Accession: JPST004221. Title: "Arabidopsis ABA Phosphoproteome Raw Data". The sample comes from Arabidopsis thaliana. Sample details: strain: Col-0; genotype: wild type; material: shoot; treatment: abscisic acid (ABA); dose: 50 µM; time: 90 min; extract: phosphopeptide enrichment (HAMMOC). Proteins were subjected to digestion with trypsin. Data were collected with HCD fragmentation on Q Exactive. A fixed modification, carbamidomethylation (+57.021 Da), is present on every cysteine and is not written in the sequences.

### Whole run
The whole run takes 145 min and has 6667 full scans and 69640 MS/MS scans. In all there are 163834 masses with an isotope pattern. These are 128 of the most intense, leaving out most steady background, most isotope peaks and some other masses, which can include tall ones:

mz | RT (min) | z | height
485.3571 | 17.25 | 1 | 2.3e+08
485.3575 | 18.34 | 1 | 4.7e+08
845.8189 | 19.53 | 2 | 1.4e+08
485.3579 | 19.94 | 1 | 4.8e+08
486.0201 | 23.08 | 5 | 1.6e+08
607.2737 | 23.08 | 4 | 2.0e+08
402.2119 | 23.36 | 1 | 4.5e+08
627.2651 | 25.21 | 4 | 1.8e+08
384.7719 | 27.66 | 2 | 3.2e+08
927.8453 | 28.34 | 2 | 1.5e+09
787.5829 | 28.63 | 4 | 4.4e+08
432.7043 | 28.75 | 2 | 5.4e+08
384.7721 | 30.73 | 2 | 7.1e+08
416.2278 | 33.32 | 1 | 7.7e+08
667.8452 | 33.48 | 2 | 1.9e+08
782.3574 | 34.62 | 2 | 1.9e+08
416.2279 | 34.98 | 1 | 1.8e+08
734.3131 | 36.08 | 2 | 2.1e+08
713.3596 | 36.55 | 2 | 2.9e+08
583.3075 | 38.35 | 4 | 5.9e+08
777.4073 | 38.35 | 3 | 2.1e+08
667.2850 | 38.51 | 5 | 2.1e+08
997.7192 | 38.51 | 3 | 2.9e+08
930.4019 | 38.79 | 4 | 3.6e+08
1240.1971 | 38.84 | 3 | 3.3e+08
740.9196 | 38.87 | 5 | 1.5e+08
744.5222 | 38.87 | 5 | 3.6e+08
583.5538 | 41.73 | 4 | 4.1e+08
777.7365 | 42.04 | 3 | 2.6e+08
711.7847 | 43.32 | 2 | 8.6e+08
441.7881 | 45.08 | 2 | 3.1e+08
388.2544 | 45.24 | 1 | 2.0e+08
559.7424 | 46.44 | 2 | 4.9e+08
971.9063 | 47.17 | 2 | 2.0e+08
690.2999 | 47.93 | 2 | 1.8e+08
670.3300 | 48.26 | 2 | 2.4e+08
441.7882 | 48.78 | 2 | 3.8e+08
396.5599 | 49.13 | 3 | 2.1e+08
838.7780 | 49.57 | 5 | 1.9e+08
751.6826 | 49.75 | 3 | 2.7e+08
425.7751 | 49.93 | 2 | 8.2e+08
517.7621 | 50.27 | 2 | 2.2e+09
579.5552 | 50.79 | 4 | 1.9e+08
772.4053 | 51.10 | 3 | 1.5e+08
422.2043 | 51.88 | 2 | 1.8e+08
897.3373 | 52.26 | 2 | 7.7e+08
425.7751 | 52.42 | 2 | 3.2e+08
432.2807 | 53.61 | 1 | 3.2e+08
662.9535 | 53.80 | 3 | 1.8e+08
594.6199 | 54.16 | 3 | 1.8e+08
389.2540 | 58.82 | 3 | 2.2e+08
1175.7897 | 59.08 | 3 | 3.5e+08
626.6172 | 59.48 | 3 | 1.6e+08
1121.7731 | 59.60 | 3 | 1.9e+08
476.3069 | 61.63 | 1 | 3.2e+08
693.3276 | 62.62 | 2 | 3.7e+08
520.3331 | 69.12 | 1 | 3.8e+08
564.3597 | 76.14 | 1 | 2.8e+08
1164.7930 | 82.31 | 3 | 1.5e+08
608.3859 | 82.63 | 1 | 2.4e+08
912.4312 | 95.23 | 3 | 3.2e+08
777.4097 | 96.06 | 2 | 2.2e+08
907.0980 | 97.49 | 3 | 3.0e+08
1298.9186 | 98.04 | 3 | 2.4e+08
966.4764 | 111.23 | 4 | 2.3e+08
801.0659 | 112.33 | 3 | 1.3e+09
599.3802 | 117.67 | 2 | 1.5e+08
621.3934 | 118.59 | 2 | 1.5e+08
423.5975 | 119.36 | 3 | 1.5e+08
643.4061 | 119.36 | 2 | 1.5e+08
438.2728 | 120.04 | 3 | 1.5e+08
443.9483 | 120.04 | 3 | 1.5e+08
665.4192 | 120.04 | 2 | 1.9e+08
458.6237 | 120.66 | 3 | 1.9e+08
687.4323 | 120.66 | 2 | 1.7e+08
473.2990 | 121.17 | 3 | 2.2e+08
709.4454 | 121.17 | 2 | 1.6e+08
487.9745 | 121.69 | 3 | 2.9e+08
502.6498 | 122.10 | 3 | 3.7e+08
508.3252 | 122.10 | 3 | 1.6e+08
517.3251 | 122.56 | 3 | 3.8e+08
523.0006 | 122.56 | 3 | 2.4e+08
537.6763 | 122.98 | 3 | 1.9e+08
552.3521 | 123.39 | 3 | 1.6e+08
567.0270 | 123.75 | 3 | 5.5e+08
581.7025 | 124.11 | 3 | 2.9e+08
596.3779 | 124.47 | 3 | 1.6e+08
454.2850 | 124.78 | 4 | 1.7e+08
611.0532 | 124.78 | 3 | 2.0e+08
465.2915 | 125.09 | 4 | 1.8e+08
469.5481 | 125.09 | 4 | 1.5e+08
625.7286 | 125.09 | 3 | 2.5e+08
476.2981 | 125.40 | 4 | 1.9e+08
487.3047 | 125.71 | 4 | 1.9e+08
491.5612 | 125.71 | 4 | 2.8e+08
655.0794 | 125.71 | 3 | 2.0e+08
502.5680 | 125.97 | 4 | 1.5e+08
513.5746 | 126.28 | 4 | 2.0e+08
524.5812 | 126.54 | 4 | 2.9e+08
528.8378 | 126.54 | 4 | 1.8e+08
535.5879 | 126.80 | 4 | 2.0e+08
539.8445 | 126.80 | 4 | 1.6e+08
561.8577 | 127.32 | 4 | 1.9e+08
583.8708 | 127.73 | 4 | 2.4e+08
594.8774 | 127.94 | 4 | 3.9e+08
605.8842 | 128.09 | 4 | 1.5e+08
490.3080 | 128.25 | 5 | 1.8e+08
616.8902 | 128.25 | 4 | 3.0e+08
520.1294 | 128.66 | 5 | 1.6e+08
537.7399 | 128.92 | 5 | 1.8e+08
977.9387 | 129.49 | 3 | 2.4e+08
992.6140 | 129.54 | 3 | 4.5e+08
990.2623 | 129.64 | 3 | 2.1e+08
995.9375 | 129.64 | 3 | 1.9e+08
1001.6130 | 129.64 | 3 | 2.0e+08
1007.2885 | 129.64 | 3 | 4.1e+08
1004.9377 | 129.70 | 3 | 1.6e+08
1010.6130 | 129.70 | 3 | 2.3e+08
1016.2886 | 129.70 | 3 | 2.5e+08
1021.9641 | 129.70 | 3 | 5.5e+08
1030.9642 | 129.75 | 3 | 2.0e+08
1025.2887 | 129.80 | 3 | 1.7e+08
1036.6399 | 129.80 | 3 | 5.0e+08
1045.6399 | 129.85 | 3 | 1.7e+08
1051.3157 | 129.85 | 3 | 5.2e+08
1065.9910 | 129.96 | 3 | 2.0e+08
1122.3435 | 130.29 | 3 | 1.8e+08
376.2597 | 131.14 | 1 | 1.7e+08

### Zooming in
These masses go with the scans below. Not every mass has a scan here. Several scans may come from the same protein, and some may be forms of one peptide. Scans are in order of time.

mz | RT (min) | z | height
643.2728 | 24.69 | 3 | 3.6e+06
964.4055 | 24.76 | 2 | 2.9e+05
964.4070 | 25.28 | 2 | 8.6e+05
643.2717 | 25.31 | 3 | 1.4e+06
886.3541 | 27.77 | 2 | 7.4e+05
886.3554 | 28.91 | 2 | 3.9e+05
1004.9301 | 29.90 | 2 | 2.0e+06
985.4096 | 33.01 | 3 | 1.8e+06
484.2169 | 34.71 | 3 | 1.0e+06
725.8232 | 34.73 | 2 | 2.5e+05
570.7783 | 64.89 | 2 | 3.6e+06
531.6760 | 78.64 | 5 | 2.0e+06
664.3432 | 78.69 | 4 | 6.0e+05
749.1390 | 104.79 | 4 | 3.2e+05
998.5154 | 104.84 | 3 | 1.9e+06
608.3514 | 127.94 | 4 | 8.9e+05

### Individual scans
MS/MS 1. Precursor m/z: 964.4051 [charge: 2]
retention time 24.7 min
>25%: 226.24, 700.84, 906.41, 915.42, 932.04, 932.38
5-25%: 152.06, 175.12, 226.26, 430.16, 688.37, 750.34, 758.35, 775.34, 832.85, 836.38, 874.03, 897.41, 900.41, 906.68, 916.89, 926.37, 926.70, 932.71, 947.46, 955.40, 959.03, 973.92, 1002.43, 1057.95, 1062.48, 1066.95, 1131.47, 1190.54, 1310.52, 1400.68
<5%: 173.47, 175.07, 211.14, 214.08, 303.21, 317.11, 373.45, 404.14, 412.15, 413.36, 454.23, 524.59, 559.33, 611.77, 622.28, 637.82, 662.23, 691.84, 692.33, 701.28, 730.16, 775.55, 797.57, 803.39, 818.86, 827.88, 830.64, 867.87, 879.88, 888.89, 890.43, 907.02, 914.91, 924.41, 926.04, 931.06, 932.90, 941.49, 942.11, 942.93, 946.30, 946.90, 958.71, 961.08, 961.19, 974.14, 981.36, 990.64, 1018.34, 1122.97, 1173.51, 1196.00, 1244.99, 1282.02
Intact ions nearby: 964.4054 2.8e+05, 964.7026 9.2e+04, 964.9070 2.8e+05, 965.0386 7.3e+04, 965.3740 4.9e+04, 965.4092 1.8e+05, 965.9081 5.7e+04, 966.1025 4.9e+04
Possible sequences: {"GTSS(+79.97)DPIQDGSDEQQKR": 0.60, "GTS(+79.97)SDPIQDGSDEQQKR": 0.35}
From: WD repeat-containing protein LWD1 (LWD1, Q9LPV9)
Assignments (best match):
915.42,parent-H3PO4²⁺
700.84,y12²⁺
947.46,y8
1062.48,y9
1190.54,y10
955.40,parent-H2O²⁺
1400.68,y12
688.37,y5
175.12,y1
758.35,y13²⁺
832.85,y14-H2O²⁺
836.38,y15-H3PO4²⁺
430.16,b5-H3PO4
1173.51,y10-NH3
692.33,y12-NH3²⁺
454.23,int. DPIQ
691.84,y12-H2O²⁺
981.36,b9
559.33,y4
890.43,y7
803.39,y6
303.21,y2

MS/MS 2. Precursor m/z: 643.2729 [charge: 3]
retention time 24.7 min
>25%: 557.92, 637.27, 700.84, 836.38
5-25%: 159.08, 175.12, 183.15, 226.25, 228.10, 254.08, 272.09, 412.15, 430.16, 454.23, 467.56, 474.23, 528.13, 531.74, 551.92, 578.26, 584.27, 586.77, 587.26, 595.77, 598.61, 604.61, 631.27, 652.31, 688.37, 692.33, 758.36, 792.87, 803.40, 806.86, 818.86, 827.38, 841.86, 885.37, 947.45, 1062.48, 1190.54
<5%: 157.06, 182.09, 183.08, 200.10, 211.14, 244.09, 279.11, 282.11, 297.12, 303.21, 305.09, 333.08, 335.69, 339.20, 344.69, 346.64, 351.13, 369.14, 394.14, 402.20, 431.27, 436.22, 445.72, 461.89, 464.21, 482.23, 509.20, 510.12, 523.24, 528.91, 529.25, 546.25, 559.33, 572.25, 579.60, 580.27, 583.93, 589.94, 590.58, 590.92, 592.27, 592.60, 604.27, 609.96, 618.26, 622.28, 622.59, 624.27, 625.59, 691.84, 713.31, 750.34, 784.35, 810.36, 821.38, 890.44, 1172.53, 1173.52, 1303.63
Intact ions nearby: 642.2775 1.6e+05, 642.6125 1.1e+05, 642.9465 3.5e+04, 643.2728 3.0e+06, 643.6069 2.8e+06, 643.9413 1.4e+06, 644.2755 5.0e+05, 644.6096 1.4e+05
Possible sequences: {"GTSS(+79.97)DPIQDGSDEQQKR": 0.95}
From: WD repeat-containing protein LWD1 (LWD1, Q9LPV9)
Assignments:
700.84,y12²⁺
637.27,parent-H2O³⁺
836.38,y15-H3PO4²⁺
159.08,b2
595.77,y10²⁺
1062.48,y9
947.45,y8
792.87,y14-H3PO4²⁺
474.23,y8²⁺
531.74,y9²⁺
587.26,y10-NH3²⁺
758.36,y13²⁺
228.10,b3-H2O
885.37,y15²⁺
652.31,y11²⁺
1190.54,y10
841.86,y14²⁺
183.15,int. PI-CO
175.12,y1
692.33,y12-NH3²⁺
528.13,b5
454.23,int. DPIQ
586.77,y10-H2O²⁺
688.37,y5
430.16,b5-H3PO4
803.40,y6
1173.52,y10-NH3
559.33,y4
590.92,y15³⁺+i
624.27,y16³⁺
890.44,y7
691.84,y12-H2O²⁺
344.69,y5²⁺
339.20,int. PIQ
211.14,int. PI
431.27,y3
335.69,y5-H2O²⁺
590.58,y15³⁺
244.09,int. QD
402.20,y6²⁺
510.12,b5-H2O
303.21,y2
1172.53,y10-H2O
1303.63,y11
445.72,y7²⁺

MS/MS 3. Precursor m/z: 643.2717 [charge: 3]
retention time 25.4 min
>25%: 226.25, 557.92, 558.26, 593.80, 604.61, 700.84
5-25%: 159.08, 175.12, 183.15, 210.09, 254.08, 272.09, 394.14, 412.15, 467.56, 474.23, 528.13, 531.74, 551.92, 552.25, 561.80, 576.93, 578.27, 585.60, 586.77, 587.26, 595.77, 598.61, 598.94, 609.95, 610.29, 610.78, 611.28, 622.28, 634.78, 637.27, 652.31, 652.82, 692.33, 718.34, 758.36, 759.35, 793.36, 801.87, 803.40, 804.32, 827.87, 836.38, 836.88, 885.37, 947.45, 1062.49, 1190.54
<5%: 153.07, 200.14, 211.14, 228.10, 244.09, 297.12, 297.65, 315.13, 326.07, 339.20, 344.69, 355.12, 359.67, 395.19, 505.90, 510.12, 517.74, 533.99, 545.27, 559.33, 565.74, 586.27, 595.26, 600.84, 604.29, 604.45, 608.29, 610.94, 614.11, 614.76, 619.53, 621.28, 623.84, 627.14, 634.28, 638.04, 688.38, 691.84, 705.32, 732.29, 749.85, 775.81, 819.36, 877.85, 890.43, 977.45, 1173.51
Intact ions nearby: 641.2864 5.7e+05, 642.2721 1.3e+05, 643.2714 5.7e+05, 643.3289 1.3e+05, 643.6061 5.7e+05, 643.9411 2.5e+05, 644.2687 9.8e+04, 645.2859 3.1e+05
The same precursor as scan 2. A modification may sit on another residue here, which would move the fragments between the two sites. The peaks in common include scan 2's y9, y9²⁺, y10, y10²⁺, y11²⁺, y12²⁺, y13²⁺ and y15²⁺.
Possible sequences: {"GTS(+79.97)SDPIQDGSDEQQKR": 0.98}
From: WD repeat-containing protein LWD1 (LWD1, Q9LPV9)
Assignments:
700.84,y12²⁺
159.08,b2
758.36,y13²⁺
836.88,y15-H3PO4²⁺+i
637.27,parent-H2O³⁺
595.77,y10²⁺
836.38,y15-H3PO4²⁺
474.23,y8²⁺
1062.49,y9
947.45,y8
885.37,y15²⁺
531.74,y9²⁺
587.26,y10-NH3²⁺
801.87,y14²⁺
528.13,b5
1190.54,y10
175.12,y1
692.33,y12-NH3²⁺
586.77,y10-H2O²⁺
652.82,y11²⁺+i
652.31,y11²⁺
793.36,y14-NH3²⁺
803.40,y6
510.12,b5-H2O
315.13,b4-H3PO4
339.20,int. PIQ
228.10,b3-H3PO4
326.07,b3
890.43,y7
691.84,y12-H2O²⁺
1173.51,y10-NH3
559.33,y4
344.69,y5²⁺
749.85,y13-NH3²⁺
688.38,y5

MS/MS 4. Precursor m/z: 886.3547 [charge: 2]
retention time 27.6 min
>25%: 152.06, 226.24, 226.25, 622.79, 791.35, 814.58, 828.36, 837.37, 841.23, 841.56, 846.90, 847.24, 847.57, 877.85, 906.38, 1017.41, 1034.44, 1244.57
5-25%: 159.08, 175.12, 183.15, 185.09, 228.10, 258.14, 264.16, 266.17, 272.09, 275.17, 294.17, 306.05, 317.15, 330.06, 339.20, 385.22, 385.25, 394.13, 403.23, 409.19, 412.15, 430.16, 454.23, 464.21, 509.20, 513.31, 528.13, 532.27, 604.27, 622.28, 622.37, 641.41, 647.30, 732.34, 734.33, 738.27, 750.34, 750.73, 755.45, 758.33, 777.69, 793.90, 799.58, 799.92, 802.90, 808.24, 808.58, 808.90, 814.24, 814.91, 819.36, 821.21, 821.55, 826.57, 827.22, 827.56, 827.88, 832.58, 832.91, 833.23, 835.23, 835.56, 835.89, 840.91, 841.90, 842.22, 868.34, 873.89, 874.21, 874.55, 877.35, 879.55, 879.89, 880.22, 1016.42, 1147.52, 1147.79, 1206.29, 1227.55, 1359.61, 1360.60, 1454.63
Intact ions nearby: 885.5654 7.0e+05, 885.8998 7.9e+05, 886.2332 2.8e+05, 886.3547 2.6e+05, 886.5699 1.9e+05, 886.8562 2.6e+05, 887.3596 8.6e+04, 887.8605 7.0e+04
Against scan 3, this peptide measures about 156.10 Da lighter. Shared peaks include scan 3's b2 and b5. Moved by the same mass: scan 3's y4 to 403.23 (y3 here), y5 to 532.27 (y4 here), y6 to 647.30 (y5 here), y7 to 734.33 (y6 here), y8 to 791.35 (y7 here).
Possible sequences: {"GTS(+79.97)SDPIQDGSDEQQK": 0.60, "GTSS(+79.97)DPIQDGSDEQQK": 0.35}
From: WD repeat-containing protein LWD1 (LWD1, Q9LPV9)
Assignments (best match):
1244.57,y11
906.38,y8
1034.44,y9
837.37,parent-H3PO4²⁺
791.35,y7
1017.41,y9-NH3
622.79,y11²⁺
877.85,parent-NH3²⁺
877.35,parent-H2O²⁺
528.13,b5
430.16,b5-H3PO4
275.17,y2
758.33,y14-H3PO4²⁺
1147.52,y10
532.27,y4
228.10,b3-H3PO4
1227.55,y11-NH3
1016.42,y9-H2O
1360.60,y12+i
734.33,y6
403.23,y3
738.27,b7
339.20,int. PIQ
258.14,y2-NH3
1359.61,y12
647.30,y5
454.23,int. DPIQ
159.08,b2

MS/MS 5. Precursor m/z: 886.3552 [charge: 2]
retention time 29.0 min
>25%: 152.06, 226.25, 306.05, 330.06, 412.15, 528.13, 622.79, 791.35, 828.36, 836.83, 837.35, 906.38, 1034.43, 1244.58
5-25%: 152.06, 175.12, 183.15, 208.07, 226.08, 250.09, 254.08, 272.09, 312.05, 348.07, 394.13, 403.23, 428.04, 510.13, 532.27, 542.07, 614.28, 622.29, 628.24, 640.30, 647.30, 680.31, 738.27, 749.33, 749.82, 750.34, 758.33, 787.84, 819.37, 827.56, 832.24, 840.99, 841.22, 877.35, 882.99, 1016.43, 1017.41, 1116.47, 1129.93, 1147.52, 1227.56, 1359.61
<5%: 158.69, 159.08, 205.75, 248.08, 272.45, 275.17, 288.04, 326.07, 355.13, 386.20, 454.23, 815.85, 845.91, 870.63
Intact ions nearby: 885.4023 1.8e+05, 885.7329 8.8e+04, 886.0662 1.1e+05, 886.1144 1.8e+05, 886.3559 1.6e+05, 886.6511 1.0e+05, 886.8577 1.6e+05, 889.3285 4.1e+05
Relative to scan 3, the neutral mass is about 156.10 Da lighter. Recurring here: that scan's b2, b3 and b5. Shifted by that mass: that scan's y4 to 403.23 (y3 here), y5 to 532.27 (y4 here), y6 to 647.30 (y5 here), y8 to 791.35 (y7 here), y9 to 906.38 (y8 here).
Possible sequences: {"GTS(+79.97)SDPIQDGSDEQQK": 0.90, "GTSS(+79.97)DPIQDGSDEQQK": 0.10}
From: WD repeat-containing protein LWD1 (LWD1, Q9LPV9)
Assignments (best match):
1244.58,y11
906.38,y8
1034.43,y9
622.79,y11²⁺
528.13,b5
791.35,y7
1017.41,y9-NH3
758.33,y14-H3PO4²⁺
738.27,b7
532.27,y4
510.13,b5-H2O
877.35,parent-H2O²⁺
403.23,y3
614.28,y11-NH3²⁺
1147.52,y10
680.31,y12²⁺
647.30,y5
1016.43,y9-H2O
1359.61,y12
640.30,b7-H3PO4
1227.56,y11-NH3
386.20,y3-NH3
454.23,int. DPIQ
275.17,y2
326.07,b3
159.08,b2

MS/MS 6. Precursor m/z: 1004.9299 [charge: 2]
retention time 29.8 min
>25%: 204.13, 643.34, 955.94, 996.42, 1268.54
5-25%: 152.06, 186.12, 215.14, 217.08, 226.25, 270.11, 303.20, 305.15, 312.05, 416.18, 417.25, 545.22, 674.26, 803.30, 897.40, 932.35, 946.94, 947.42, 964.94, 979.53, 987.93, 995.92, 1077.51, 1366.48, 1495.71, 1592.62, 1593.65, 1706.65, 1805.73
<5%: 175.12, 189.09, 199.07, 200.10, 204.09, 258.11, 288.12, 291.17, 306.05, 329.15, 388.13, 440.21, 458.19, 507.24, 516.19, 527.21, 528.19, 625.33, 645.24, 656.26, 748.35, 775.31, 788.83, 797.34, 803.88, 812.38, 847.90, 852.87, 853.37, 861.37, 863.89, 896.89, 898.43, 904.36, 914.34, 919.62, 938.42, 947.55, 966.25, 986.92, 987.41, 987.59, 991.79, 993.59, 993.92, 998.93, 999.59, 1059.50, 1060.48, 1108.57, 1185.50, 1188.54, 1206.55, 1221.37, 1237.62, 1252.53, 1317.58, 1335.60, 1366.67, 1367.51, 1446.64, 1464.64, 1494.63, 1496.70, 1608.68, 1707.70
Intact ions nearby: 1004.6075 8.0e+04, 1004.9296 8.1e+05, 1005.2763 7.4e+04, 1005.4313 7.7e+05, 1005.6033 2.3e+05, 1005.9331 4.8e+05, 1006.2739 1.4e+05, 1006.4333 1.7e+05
Possible sequences: {"DTAQEEEEPRT(+79.97)PENVGK": 0.99}
From: Uncharacterized protein (At5g25590, A0A178UHX9)
Assignments:
955.94,parent-H3PO4²⁺
643.34,y6
996.42,parent-NH3²⁺
1268.54,b11-H3PO4
204.13,y2
1077.51,y9
995.92,parent-H2O²⁺
979.53,y9-H3PO4
417.25,y4
303.20,y3
932.35,b8
270.11,b3-H2O
217.08,b2
416.18,b4
1805.73,b15
674.26,b6
1495.71,y13-H3PO4
545.22,b5
803.30,b7
897.40,y15²⁺+i
1592.62,b13
1706.65,b14
186.12,y2-H2O
1464.64,y12
898.43,y16-H3PO4²⁺
199.07,b2-H2O
1335.60,y11
1059.50,y9-H2O
896.89,y15²⁺
200.10,int. AQ
1060.48,y9-NH3
853.37,y14-NH3²⁺+i
288.12,b3
1237.62,y11-H3PO4
1206.55,y10
847.90,y15-H3PO4²⁺
527.21,b5-H2O
1185.50,b10
1108.57,y10-H3PO4
258.11,int. QE
852.87,y14-NH3²⁺
625.33,y6-H2O
528.19,b5-NH3
861.37,y14²⁺
797.34,y13²⁺
189.09,a2
914.34,b8-H2O
938.42,y16-H2O²⁺
1188.54,y10-H2O
458.19,int. AQEE
904.36,a8
748.35,y13-H3PO4²⁺
775.31,a7
1494.63,b13-H3PO4
812.38,y14-H3PO4²⁺
1608.68,b14-H3PO4
440.21,int. PENV
388.13,int. EEE
656.26,b6-H2O
516.19,int. QEEE
788.83,y13-NH3²⁺
329.15,int. AQE
1317.58,y11-H2O

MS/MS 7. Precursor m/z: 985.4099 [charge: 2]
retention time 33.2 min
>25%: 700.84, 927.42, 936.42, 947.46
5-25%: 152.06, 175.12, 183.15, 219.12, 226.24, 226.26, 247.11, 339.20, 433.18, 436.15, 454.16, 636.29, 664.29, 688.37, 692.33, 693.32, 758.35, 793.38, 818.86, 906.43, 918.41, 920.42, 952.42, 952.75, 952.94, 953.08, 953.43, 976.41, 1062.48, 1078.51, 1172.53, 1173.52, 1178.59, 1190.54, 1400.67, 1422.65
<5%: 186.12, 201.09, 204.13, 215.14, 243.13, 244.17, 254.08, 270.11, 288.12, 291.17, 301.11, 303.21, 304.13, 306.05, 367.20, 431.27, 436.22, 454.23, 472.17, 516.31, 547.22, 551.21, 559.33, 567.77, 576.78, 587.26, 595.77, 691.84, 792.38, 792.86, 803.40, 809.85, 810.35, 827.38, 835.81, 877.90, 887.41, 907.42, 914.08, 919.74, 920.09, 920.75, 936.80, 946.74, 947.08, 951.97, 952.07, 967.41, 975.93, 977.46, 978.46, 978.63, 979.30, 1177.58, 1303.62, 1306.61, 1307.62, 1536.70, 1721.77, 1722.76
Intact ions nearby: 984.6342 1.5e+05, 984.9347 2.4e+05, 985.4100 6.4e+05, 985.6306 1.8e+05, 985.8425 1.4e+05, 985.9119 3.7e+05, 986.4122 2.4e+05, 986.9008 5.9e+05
Against scan 2, the neutral mass is about 42.01 Da heavier. Recurring here: scan 2's y6, y8, y9, y10, y10²⁺, y11, y12²⁺ and y13²⁺. Moved by the same mass: scan 2's b2 to 201.09.
Possible sequences: {"(+42.01)-GTSS(+79.97)DPIQDGSDEQQKR": 0.98}
From: WD repeat-containing protein LWD1 (LWD1, Q9LPV9)
Assignments:
936.42,parent-H3PO4²⁺
700.84,y12²⁺
947.46,y8
1062.48,y9
1190.54,y10
976.41,parent-H2O²⁺
1400.67,y12
688.37,y5
175.12,y1
1173.52,y10-NH3
758.35,y13²⁺
692.33,y12-NH3²⁺
1172.53,y10-H2O
339.20,int. PIQ
792.86,y14-H3PO4²⁺
595.77,y10²⁺
691.84,y12-H2O²⁺
454.23,int. DPIQ
559.33,y4
1303.62,y11
288.12,b3
803.40,y6
303.21,y2
270.11,b3-H2O
587.26,y10-NH3²⁺
472.17,b5-H3PO4
201.09,b2
431.27,y3
301.11,int. QDG
Probable second peptide in the scan: M(+15.99)VGENNEVTANVGGGSSSNK [z=2] - b2 247.11, b3 304.13, b4 433.18, b5 547.22, y7 636.29, y8 693.32, y9 792.38, y11 977.46, y12 1078.51, y13 1177.58

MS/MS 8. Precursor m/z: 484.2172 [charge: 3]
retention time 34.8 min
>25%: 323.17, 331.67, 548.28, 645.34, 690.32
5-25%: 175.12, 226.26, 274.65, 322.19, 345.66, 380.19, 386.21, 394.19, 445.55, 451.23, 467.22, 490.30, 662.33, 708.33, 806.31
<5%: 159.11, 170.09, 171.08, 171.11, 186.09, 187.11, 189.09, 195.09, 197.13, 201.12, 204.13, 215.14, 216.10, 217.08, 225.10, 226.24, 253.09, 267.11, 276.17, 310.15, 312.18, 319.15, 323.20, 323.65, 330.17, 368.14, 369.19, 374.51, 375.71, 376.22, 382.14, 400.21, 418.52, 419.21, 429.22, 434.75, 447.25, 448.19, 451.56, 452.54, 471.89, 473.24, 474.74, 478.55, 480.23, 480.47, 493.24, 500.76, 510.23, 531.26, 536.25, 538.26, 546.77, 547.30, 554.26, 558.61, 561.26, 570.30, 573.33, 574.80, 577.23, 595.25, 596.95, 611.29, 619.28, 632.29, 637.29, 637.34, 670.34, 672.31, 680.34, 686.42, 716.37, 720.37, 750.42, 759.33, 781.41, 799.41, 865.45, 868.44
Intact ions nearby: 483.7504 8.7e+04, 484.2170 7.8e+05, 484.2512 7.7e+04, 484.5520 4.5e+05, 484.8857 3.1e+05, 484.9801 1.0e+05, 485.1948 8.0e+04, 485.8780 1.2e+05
Possible sequences: {"IEHSST(+79.97)APPEFR": 0.85, "IEHSS(+79.97)TAPPEFR": 0.10}
From: Uncharacterized protein (At5g25590, A0A178UHX9)
Assignments (best match):
548.28,y4
323.17,y5²⁺
645.34,y5
708.33,b7-H3PO4
322.19,y2
175.12,y1
467.22,b4
451.23,y3
274.65,y4²⁺
380.19,b3
806.31,b7
637.29,b6-H3PO4
400.21,y7-H3PO4²⁺
451.56,parent-H3PO4³⁺
225.10,int. HS
531.26,y4-NH3
536.25,b5-H2O
799.41,y7-H3PO4
215.14,a2
554.26,b5
267.11,int. EH
368.14,b6²⁺
716.37,y6
319.15,b6-H3PO4²⁺

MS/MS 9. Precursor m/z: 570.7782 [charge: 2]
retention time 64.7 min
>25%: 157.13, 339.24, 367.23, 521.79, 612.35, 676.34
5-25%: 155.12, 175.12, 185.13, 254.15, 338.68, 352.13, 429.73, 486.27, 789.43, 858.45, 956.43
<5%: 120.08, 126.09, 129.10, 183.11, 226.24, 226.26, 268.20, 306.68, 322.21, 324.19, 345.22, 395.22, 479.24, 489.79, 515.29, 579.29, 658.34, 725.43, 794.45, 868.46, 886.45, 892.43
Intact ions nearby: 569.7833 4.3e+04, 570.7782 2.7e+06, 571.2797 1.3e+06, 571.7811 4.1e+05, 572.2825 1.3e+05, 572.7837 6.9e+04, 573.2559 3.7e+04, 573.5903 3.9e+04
Possible sequences: {"AIS(+79.97)LPSM(+15.99)AVR": 0.99}
From: Uncharacterized protein (At5g25590, A0A178UHX9)
Assignments:
676.34,y6
521.79,parent-H3PO4²⁺
157.13,a2
612.35,y6-CH4SO
367.23,b4-H3PO4
254.15,b3-H3PO4
338.68,y6²⁺
185.13,b2
858.45,y8-H3PO4
956.43,y8
429.73,y8-H3PO4²⁺
352.13,b3
486.27,y9-H3PO4²⁺
789.43,y7
175.12,y1
579.29,y5
725.43,y7-CH4SO
892.43,y8-CH4SO
345.22,y3
515.29,y5-CH4SO
306.68,y6-CH4SO²⁺
868.46,b9-H3PO4
395.22,y7²⁺
658.34,y6-H2O

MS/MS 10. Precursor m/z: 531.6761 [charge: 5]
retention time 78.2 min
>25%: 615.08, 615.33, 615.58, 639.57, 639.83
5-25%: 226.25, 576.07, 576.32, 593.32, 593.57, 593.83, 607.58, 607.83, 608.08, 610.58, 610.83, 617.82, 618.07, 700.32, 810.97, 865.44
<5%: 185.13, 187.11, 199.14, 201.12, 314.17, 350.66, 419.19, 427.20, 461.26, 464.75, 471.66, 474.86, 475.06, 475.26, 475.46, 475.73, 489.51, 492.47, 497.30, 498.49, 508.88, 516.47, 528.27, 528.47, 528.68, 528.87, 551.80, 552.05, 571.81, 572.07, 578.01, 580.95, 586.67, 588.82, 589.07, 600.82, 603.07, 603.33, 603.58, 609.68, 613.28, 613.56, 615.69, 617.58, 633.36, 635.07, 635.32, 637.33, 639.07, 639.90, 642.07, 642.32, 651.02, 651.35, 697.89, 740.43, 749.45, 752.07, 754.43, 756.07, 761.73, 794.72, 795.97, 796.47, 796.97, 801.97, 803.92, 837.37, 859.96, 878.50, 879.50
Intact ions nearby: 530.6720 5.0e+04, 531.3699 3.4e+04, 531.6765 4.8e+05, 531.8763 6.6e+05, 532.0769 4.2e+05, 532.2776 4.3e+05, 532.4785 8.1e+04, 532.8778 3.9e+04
Possible sequences: {"VSS(+79.97)PPRPQRPPIQALLHSWHDR": 0.85, "VS(+79.97)SPPRPQRPPIQALLHSWHDR": 0.05}
From: Uncharacterized protein (At5g25590, A0A178UHX9)
Assignments (best match):
700.32,y5
528.27,parent-NH3⁵⁺
427.20,y3
350.66,y5²⁺
187.11,b2
613.28,y4
419.19,y6²⁺
837.37,y6
528.68,parent-NH3⁵⁺+2i
651.35,y16³⁺+i
528.47,parent-NH3⁵⁺+i
528.87,parent-NH3⁵⁺+3i
651.02,y16³⁺
475.73,y7²⁺

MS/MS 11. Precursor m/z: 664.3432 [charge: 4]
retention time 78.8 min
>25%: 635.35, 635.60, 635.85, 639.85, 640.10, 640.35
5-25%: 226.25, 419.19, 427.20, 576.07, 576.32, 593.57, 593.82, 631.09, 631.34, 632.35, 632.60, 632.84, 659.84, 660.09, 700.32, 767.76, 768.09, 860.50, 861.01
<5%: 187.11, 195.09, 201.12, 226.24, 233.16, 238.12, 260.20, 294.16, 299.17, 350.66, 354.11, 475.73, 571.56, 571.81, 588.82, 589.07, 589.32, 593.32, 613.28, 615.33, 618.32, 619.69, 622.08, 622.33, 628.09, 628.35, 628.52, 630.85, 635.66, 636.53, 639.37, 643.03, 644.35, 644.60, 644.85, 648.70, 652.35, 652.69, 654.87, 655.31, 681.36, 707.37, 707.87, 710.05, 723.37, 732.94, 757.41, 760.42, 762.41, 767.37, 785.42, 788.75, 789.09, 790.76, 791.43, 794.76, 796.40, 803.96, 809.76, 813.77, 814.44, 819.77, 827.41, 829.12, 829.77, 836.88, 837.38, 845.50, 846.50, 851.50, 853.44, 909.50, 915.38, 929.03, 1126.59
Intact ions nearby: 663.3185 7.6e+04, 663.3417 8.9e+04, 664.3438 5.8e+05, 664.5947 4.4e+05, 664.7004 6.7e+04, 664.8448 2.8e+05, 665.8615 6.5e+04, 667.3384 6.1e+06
The same neutral mass as scan 10, at another charge. The peaks in common include that scan's b2, y3, y4, y5, y5²⁺, y6²⁺ and y7²⁺.
Possible sequences: {"VSS(+79.97)PPRPQRPPIQALLHSWHDR": 0.85, "VS(+79.97)SPPRPQRPPIQALLHSWHDR": 0.05}
From: Uncharacterized protein (At5g25590, A0A178UHX9)
Assignments (best match):
640.10,parent-H3PO4⁴⁺+i
640.35,parent-H3PO4⁴⁺+2i
639.85,parent-H3PO4⁴⁺
576.32,y19⁴⁺+i
576.07,y19⁴⁺
700.32,y5
768.09,y19³⁺+i
660.09,parent-NH3⁴⁺
861.01,b16-H3PO4²⁺+i
767.76,y19³⁺
659.84,parent-H2O⁴⁺
860.50,b16-H3PO4²⁺
427.20,y3
419.19,y6²⁺
613.28,y4
909.50,b16²⁺
652.69,b17³⁺+i
785.42,y13²⁺
350.66,y5²⁺
929.03,b17-H3PO4²⁺
827.41,b21³⁺
803.96,b15-H3PO4²⁺
652.35,b17³⁺
796.40,b14²⁺
354.11,b3
681.36,b18³⁺
475.73,y7²⁺
187.11,b2

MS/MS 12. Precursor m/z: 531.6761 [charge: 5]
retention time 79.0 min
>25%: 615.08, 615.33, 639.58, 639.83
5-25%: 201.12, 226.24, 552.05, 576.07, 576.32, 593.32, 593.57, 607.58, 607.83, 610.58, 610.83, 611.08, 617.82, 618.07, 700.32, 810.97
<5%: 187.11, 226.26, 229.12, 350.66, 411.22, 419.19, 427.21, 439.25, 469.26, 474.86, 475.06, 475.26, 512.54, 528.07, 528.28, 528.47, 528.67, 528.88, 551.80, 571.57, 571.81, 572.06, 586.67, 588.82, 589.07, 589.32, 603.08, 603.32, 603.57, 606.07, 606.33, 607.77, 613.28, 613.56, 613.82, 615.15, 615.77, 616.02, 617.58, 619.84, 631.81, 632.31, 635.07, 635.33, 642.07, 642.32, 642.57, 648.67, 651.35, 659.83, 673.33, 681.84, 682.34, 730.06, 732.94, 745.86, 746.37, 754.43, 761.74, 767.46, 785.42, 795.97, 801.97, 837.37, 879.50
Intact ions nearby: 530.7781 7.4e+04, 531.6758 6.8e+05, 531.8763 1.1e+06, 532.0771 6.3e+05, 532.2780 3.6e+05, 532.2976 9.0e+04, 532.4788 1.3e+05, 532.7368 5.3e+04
The same precursor as scan 10. Shared peaks include scan 10's b2, y3, y5, y5²⁺, y6 and y6²⁺.
Possible sequences: {"VSS(+79.97)PPRPQRPPIQALLHSWHDR": 0.85, "another sequence or form": 0.15}
From: Uncharacterized protein (At5g25590, A0A178UHX9)
Assignments:
700.32,y5
419.19,y6²⁺
427.21,y3
350.66,y5²⁺
187.11,b2
528.07,parent-H2O⁵⁺
837.37,y6
528.28,parent-NH3⁵⁺
528.47,parent-NH3⁵⁺+i
528.67,parent-NH3⁵⁺+2i
528.88,parent-NH3⁵⁺+3i
785.42,y13²⁺

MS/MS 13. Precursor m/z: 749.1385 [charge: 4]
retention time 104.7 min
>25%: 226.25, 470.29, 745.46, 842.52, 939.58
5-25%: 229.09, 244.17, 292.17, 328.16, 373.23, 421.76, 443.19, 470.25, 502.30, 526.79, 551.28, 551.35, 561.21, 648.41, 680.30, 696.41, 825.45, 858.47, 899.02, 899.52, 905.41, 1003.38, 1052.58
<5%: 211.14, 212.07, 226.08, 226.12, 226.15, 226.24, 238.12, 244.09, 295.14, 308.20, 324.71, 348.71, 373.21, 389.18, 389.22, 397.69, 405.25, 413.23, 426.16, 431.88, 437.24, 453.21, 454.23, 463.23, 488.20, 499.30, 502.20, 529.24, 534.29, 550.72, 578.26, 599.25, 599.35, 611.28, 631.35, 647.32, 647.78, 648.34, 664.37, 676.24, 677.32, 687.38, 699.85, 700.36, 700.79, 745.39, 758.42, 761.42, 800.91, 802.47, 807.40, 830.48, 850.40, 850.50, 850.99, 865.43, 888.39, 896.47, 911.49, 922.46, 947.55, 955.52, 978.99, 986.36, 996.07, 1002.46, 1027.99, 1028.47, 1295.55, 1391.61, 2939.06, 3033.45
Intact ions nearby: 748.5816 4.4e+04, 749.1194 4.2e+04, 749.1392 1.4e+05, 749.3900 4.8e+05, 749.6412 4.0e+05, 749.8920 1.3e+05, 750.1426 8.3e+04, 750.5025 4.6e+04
Possible sequences: {"NNVDPAS(+79.97)PQPPPPPPIENLPPPPPPLPK": 0.99}
From: Uncharacterized protein (At5g25590, A0A178UHX9)
Assignments:
470.29,y9²⁺
745.46,y7
842.52,y8
1003.38,b9
421.76,y8²⁺
229.09,b2
905.41,b9-H3PO4
373.23,y7²⁺
443.19,b4
561.21,int. PAS(+79.97)PQ
244.17,y2
680.30,b7-H3PO4
899.52,y17²⁺+i
648.41,y6
328.16,b3
551.35,y5
899.02,y17²⁺
551.28,int. PPIEN
502.30,int. PPPPI
292.17,int. PPP
996.07,y19²⁺
986.36,b9-NH3
648.34,int. PPPIEN
947.55,y18²⁺
244.09,int. EN
850.99,y16²⁺+i
226.12,int. PQ
226.08,int. EN-H2O
426.16,b4-NH3
850.50,y16²⁺
611.28,b6
664.37,int. PPIENL
454.23,int. PIEN
212.07,b2-NH3
437.24,int. PPIE
534.29,int. PPPIE
324.71,y6²⁺
405.25,int. PPPI
308.20,int. PPI
226.15,y2-H2O
599.35,int. PPPPPI
1002.46,b10-H3PO4
211.14,int. PI
389.22,int. PPPP
1391.61,b13
631.35,int. PPPPIE

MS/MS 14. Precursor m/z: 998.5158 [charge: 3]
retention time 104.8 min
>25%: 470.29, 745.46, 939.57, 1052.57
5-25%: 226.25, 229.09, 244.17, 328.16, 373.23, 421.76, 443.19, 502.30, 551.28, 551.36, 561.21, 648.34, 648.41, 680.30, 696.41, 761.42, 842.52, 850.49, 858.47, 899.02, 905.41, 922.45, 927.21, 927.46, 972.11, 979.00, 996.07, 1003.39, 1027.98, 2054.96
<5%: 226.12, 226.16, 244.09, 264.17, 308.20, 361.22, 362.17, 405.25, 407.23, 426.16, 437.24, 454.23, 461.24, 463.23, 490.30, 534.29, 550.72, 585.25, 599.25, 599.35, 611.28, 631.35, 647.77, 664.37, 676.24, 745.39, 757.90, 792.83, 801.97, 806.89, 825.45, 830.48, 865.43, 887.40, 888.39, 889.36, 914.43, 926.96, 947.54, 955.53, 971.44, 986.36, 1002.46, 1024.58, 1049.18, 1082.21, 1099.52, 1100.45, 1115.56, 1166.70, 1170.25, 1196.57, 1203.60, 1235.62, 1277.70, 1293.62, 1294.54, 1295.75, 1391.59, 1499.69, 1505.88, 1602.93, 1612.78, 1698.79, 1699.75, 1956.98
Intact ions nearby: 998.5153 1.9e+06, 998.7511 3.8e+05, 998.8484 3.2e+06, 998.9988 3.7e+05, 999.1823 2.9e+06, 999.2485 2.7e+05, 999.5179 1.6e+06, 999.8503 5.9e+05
The same neutral mass as scan 13, at another charge and at about the same time. Shared peaks include scan 13's y7²⁺, y8, y8²⁺, y9²⁺, y16²⁺, y17²⁺, y18²⁺ and y19²⁺.
Possible sequences: {"NNVDPAS(+79.97)PQPPPPPPIENLPPPPPPLPK": 0.99}
From: Uncharacterized protein (At5g25590, A0A178UHX9)
Assignments:
939.57,y9
470.29,y9²⁺
745.46,y7
1003.39,b9
842.52,y8
905.41,b9-H3PO4
421.76,y8²⁺
373.23,y7²⁺
443.19,b4
2054.96,b19
996.07,y19²⁺
648.41,y6
244.17,y2
551.36,y5
561.21,int. PAS(+79.97)PQ
899.02,y17²⁺
680.30,b7-H3PO4
229.09,b2
328.16,b3
551.28,int. PPIEN
502.30,int. PPPPI
850.49,y16²⁺
648.34,int. PPPIEN
664.37,int. PPIENL
1196.57,b12-H3PO4
986.36,b9-NH3
1294.54,b12
437.24,int. PPIE
1956.98,b19-H3PO4
1099.52,b11-H3PO4
801.97,y15²⁺
1391.59,b13
611.28,b6
405.25,int. PPPI
1166.70,y11
947.54,y18²⁺
1505.88,y14
599.35,int. PPPPPI
1293.62,b13-H3PO4
226.12,int. PQ
1002.46,b10-H3PO4
308.20,int. PPI
534.29,int. PPPIE
454.23,int. PIEN
1602.93,y15
244.09,int. EN
426.16,b4-NH3
631.35,int. PPPPIE
1295.75,y12
1698.79,b16
226.16,y2-H2O
1100.45,b10

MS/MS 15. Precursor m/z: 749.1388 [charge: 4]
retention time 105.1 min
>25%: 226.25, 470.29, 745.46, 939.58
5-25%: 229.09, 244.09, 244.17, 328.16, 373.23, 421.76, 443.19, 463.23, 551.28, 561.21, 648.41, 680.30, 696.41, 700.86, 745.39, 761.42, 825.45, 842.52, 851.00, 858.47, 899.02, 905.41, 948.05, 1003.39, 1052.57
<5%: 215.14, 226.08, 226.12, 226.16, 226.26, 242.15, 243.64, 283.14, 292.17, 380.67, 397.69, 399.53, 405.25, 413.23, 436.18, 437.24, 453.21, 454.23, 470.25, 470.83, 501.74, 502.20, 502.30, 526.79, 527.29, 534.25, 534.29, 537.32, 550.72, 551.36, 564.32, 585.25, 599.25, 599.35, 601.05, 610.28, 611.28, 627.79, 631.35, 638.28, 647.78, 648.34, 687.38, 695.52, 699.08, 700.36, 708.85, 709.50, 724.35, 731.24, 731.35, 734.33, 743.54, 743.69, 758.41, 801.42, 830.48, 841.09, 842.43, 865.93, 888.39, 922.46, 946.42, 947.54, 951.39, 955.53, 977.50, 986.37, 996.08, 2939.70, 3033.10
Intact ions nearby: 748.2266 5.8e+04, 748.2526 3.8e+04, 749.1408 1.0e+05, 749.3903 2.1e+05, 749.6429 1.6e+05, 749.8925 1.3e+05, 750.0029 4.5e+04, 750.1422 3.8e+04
The same neutral mass as scan 14, at another charge and at about the same time. The peaks in common include that scan's y7, y7²⁺, y8, y8²⁺, y9²⁺, y17²⁺, y18²⁺ and y19²⁺.
Possible sequences: {"NNVDPAS(+79.97)PQPPPPPPIENLPPPPPPLPK": 0.99}
From: Uncharacterized protein (At5g25590, A0A178UHX9)
Assignments:
470.29,y9²⁺
745.46,y7
842.52,y8
1003.39,b9
905.41,b9-H3PO4
421.76,y8²⁺
229.09,b2
696.41,y13-NH3²⁺
561.21,int. PAS(+79.97)PQ
680.30,b7-H3PO4
373.23,y7²⁺
443.19,b4
648.41,y6
948.05,y18²⁺+i
244.17,y2
328.16,b3
899.02,y17²⁺
244.09,int. EN
551.28,int. PPIEN
502.30,int. PPPPI
996.08,y19²⁺
986.37,b9-NH3
226.12,int. PQ
648.34,int. PPPIEN
947.54,y18²⁺
226.08,int. EN-H2O
551.36,y5
599.35,int. PPPPPI
437.24,int. PPIE
611.28,b6
631.35,int. PPPPIE
534.29,int. PPPIE
292.17,int. PPP
454.23,int. PIEN
226.16,y2-H2O
405.25,int. PPPI

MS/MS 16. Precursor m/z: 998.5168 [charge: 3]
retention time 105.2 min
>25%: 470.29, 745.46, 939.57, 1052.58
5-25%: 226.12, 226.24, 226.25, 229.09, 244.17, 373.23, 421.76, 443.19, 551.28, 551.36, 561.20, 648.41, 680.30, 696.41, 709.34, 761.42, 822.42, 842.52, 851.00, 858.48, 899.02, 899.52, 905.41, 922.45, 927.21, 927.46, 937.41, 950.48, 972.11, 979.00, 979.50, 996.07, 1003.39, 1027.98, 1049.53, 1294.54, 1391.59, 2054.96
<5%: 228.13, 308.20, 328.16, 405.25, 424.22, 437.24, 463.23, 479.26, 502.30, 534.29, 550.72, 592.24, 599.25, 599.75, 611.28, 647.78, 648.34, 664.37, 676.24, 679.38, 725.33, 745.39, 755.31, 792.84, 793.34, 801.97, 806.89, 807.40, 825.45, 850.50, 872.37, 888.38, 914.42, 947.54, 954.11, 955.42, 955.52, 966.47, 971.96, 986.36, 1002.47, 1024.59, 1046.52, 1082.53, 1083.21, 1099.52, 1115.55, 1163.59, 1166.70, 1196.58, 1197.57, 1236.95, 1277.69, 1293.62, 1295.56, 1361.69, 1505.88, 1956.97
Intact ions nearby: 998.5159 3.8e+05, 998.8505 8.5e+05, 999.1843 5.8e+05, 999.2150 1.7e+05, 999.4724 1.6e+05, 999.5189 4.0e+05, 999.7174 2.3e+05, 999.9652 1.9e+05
Same neutral mass as scan 15, at another charge and at about the same time. Shared peaks include that scan's y7, y7²⁺, y8, y8²⁺, y9²⁺, y17²⁺, y18²⁺ and y19²⁺.
Possible sequences: {"NNVDPAS(+79.97)PQPPPPPPIENLPPPPPPLPK": 0.99}
From: Uncharacterized protein (At5g25590, A0A178UHX9)
Assignments:
939.57,y9
470.29,y9²⁺
745.46,y7
1003.39,b9
842.52,y8
905.41,b9-H3PO4
996.07,y19²⁺
373.23,y7²⁺
648.41,y6
443.19,b4
421.76,y8²⁺
2054.96,b19
551.36,y5
899.52,y17²⁺+i
244.17,y2
680.30,b7-H3PO4
899.02,y17²⁺
696.41,y13-NH3²⁺
561.20,int. PAS(+79.97)PQ
226.12,int. PQ
551.28,int. PPIEN
229.09,b2
851.00,y16²⁺+i
1294.54,b12
1391.59,b13
328.16,b3
502.30,int. PPPPI
801.97,y15²⁺
664.37,int. PPIENL
850.50,y16²⁺
648.34,int. PPPIEN
1166.70,y11
1956.97,b19-H3PO4
437.24,int. PPIE
611.28,b6
1293.62,b13-H3PO4
986.36,b9-NH3
1099.52,b11-H3PO4
947.54,y18²⁺
534.29,int. PPPIE
1002.47,b10-H3PO4
405.25,int. PPPI
308.20,int. PPI
1196.58,b12-H3PO4
1505.88,y14
228.13,int. NL

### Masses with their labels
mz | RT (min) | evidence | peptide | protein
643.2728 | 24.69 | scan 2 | GTSS(+79.97)DPIQDGSDEQQKR | LWD1
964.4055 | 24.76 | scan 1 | GTSS(+79.97)DPIQDGSDEQQKR (site uncertain) | LWD1
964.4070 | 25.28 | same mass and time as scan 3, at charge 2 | GTS(+79.97)SDPIQDGSDEQQKR | LWD1
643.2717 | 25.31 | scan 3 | GTS(+79.97)SDPIQDGSDEQQKR | LWD1
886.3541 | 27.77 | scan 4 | GTS(+79.97)SDPIQDGSDEQQK (site uncertain) | LWD1
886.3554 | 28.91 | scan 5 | GTS(+79.97)SDPIQDGSDEQQK (site uncertain) | LWD1
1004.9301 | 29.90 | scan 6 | DTAQEEEEPRT(+79.97)PENVGK | Uncharacterized protein (A0A178UHX9)
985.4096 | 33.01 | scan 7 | (+42.01)-GTSS(+79.97)DPIQDGSDEQQKR | LWD1
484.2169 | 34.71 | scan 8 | IEHSST(+79.97)APPEFR (site uncertain) | Uncharacterized protein (A0A178UHX9)
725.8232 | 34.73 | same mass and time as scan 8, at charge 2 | IEHSST(+79.97)APPEFR (site uncertain) | Uncharacterized protein (A0A178UHX9)
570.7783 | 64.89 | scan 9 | AIS(+79.97)LPSM(+15.99)AVR | Uncharacterized protein (A0A178UHX9)
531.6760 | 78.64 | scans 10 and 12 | VSS(+79.97)PPRPQRPPIQALLHSWHDR | Uncharacterized protein (A0A178UHX9)
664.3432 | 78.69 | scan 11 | VSS(+79.97)PPRPQRPPIQALLHSWHDR (site uncertain) | Uncharacterized protein (A0A178UHX9)
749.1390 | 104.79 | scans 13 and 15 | NNVDPAS(+79.97)PQPPPPPPIENLPPPPPPLPK | Uncharacterized protein (A0A178UHX9)
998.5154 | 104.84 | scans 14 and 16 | NNVDPAS(+79.97)PQPPPPPPIENLPPPPPPLPK | Uncharacterized protein (A0A178UHX9)
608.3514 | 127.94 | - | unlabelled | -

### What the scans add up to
- Scans 1, 2, 3, 4, 5 and 7: 2 peptides of WD repeat-containing protein LWD1 (LWD1, Q9LPV9). These scans cover residues 2-18 of its 346 residues.
- Scans 6, 8, 9, 10, 11, 12, 13, 14, 15 and 16: 5 peptides of Uncharacterized protein (At5g25590, A0A178UHX9). These scans cover residues 81-108, 117-126, 157-173, 304-315 and 594-615 of its 775 residues.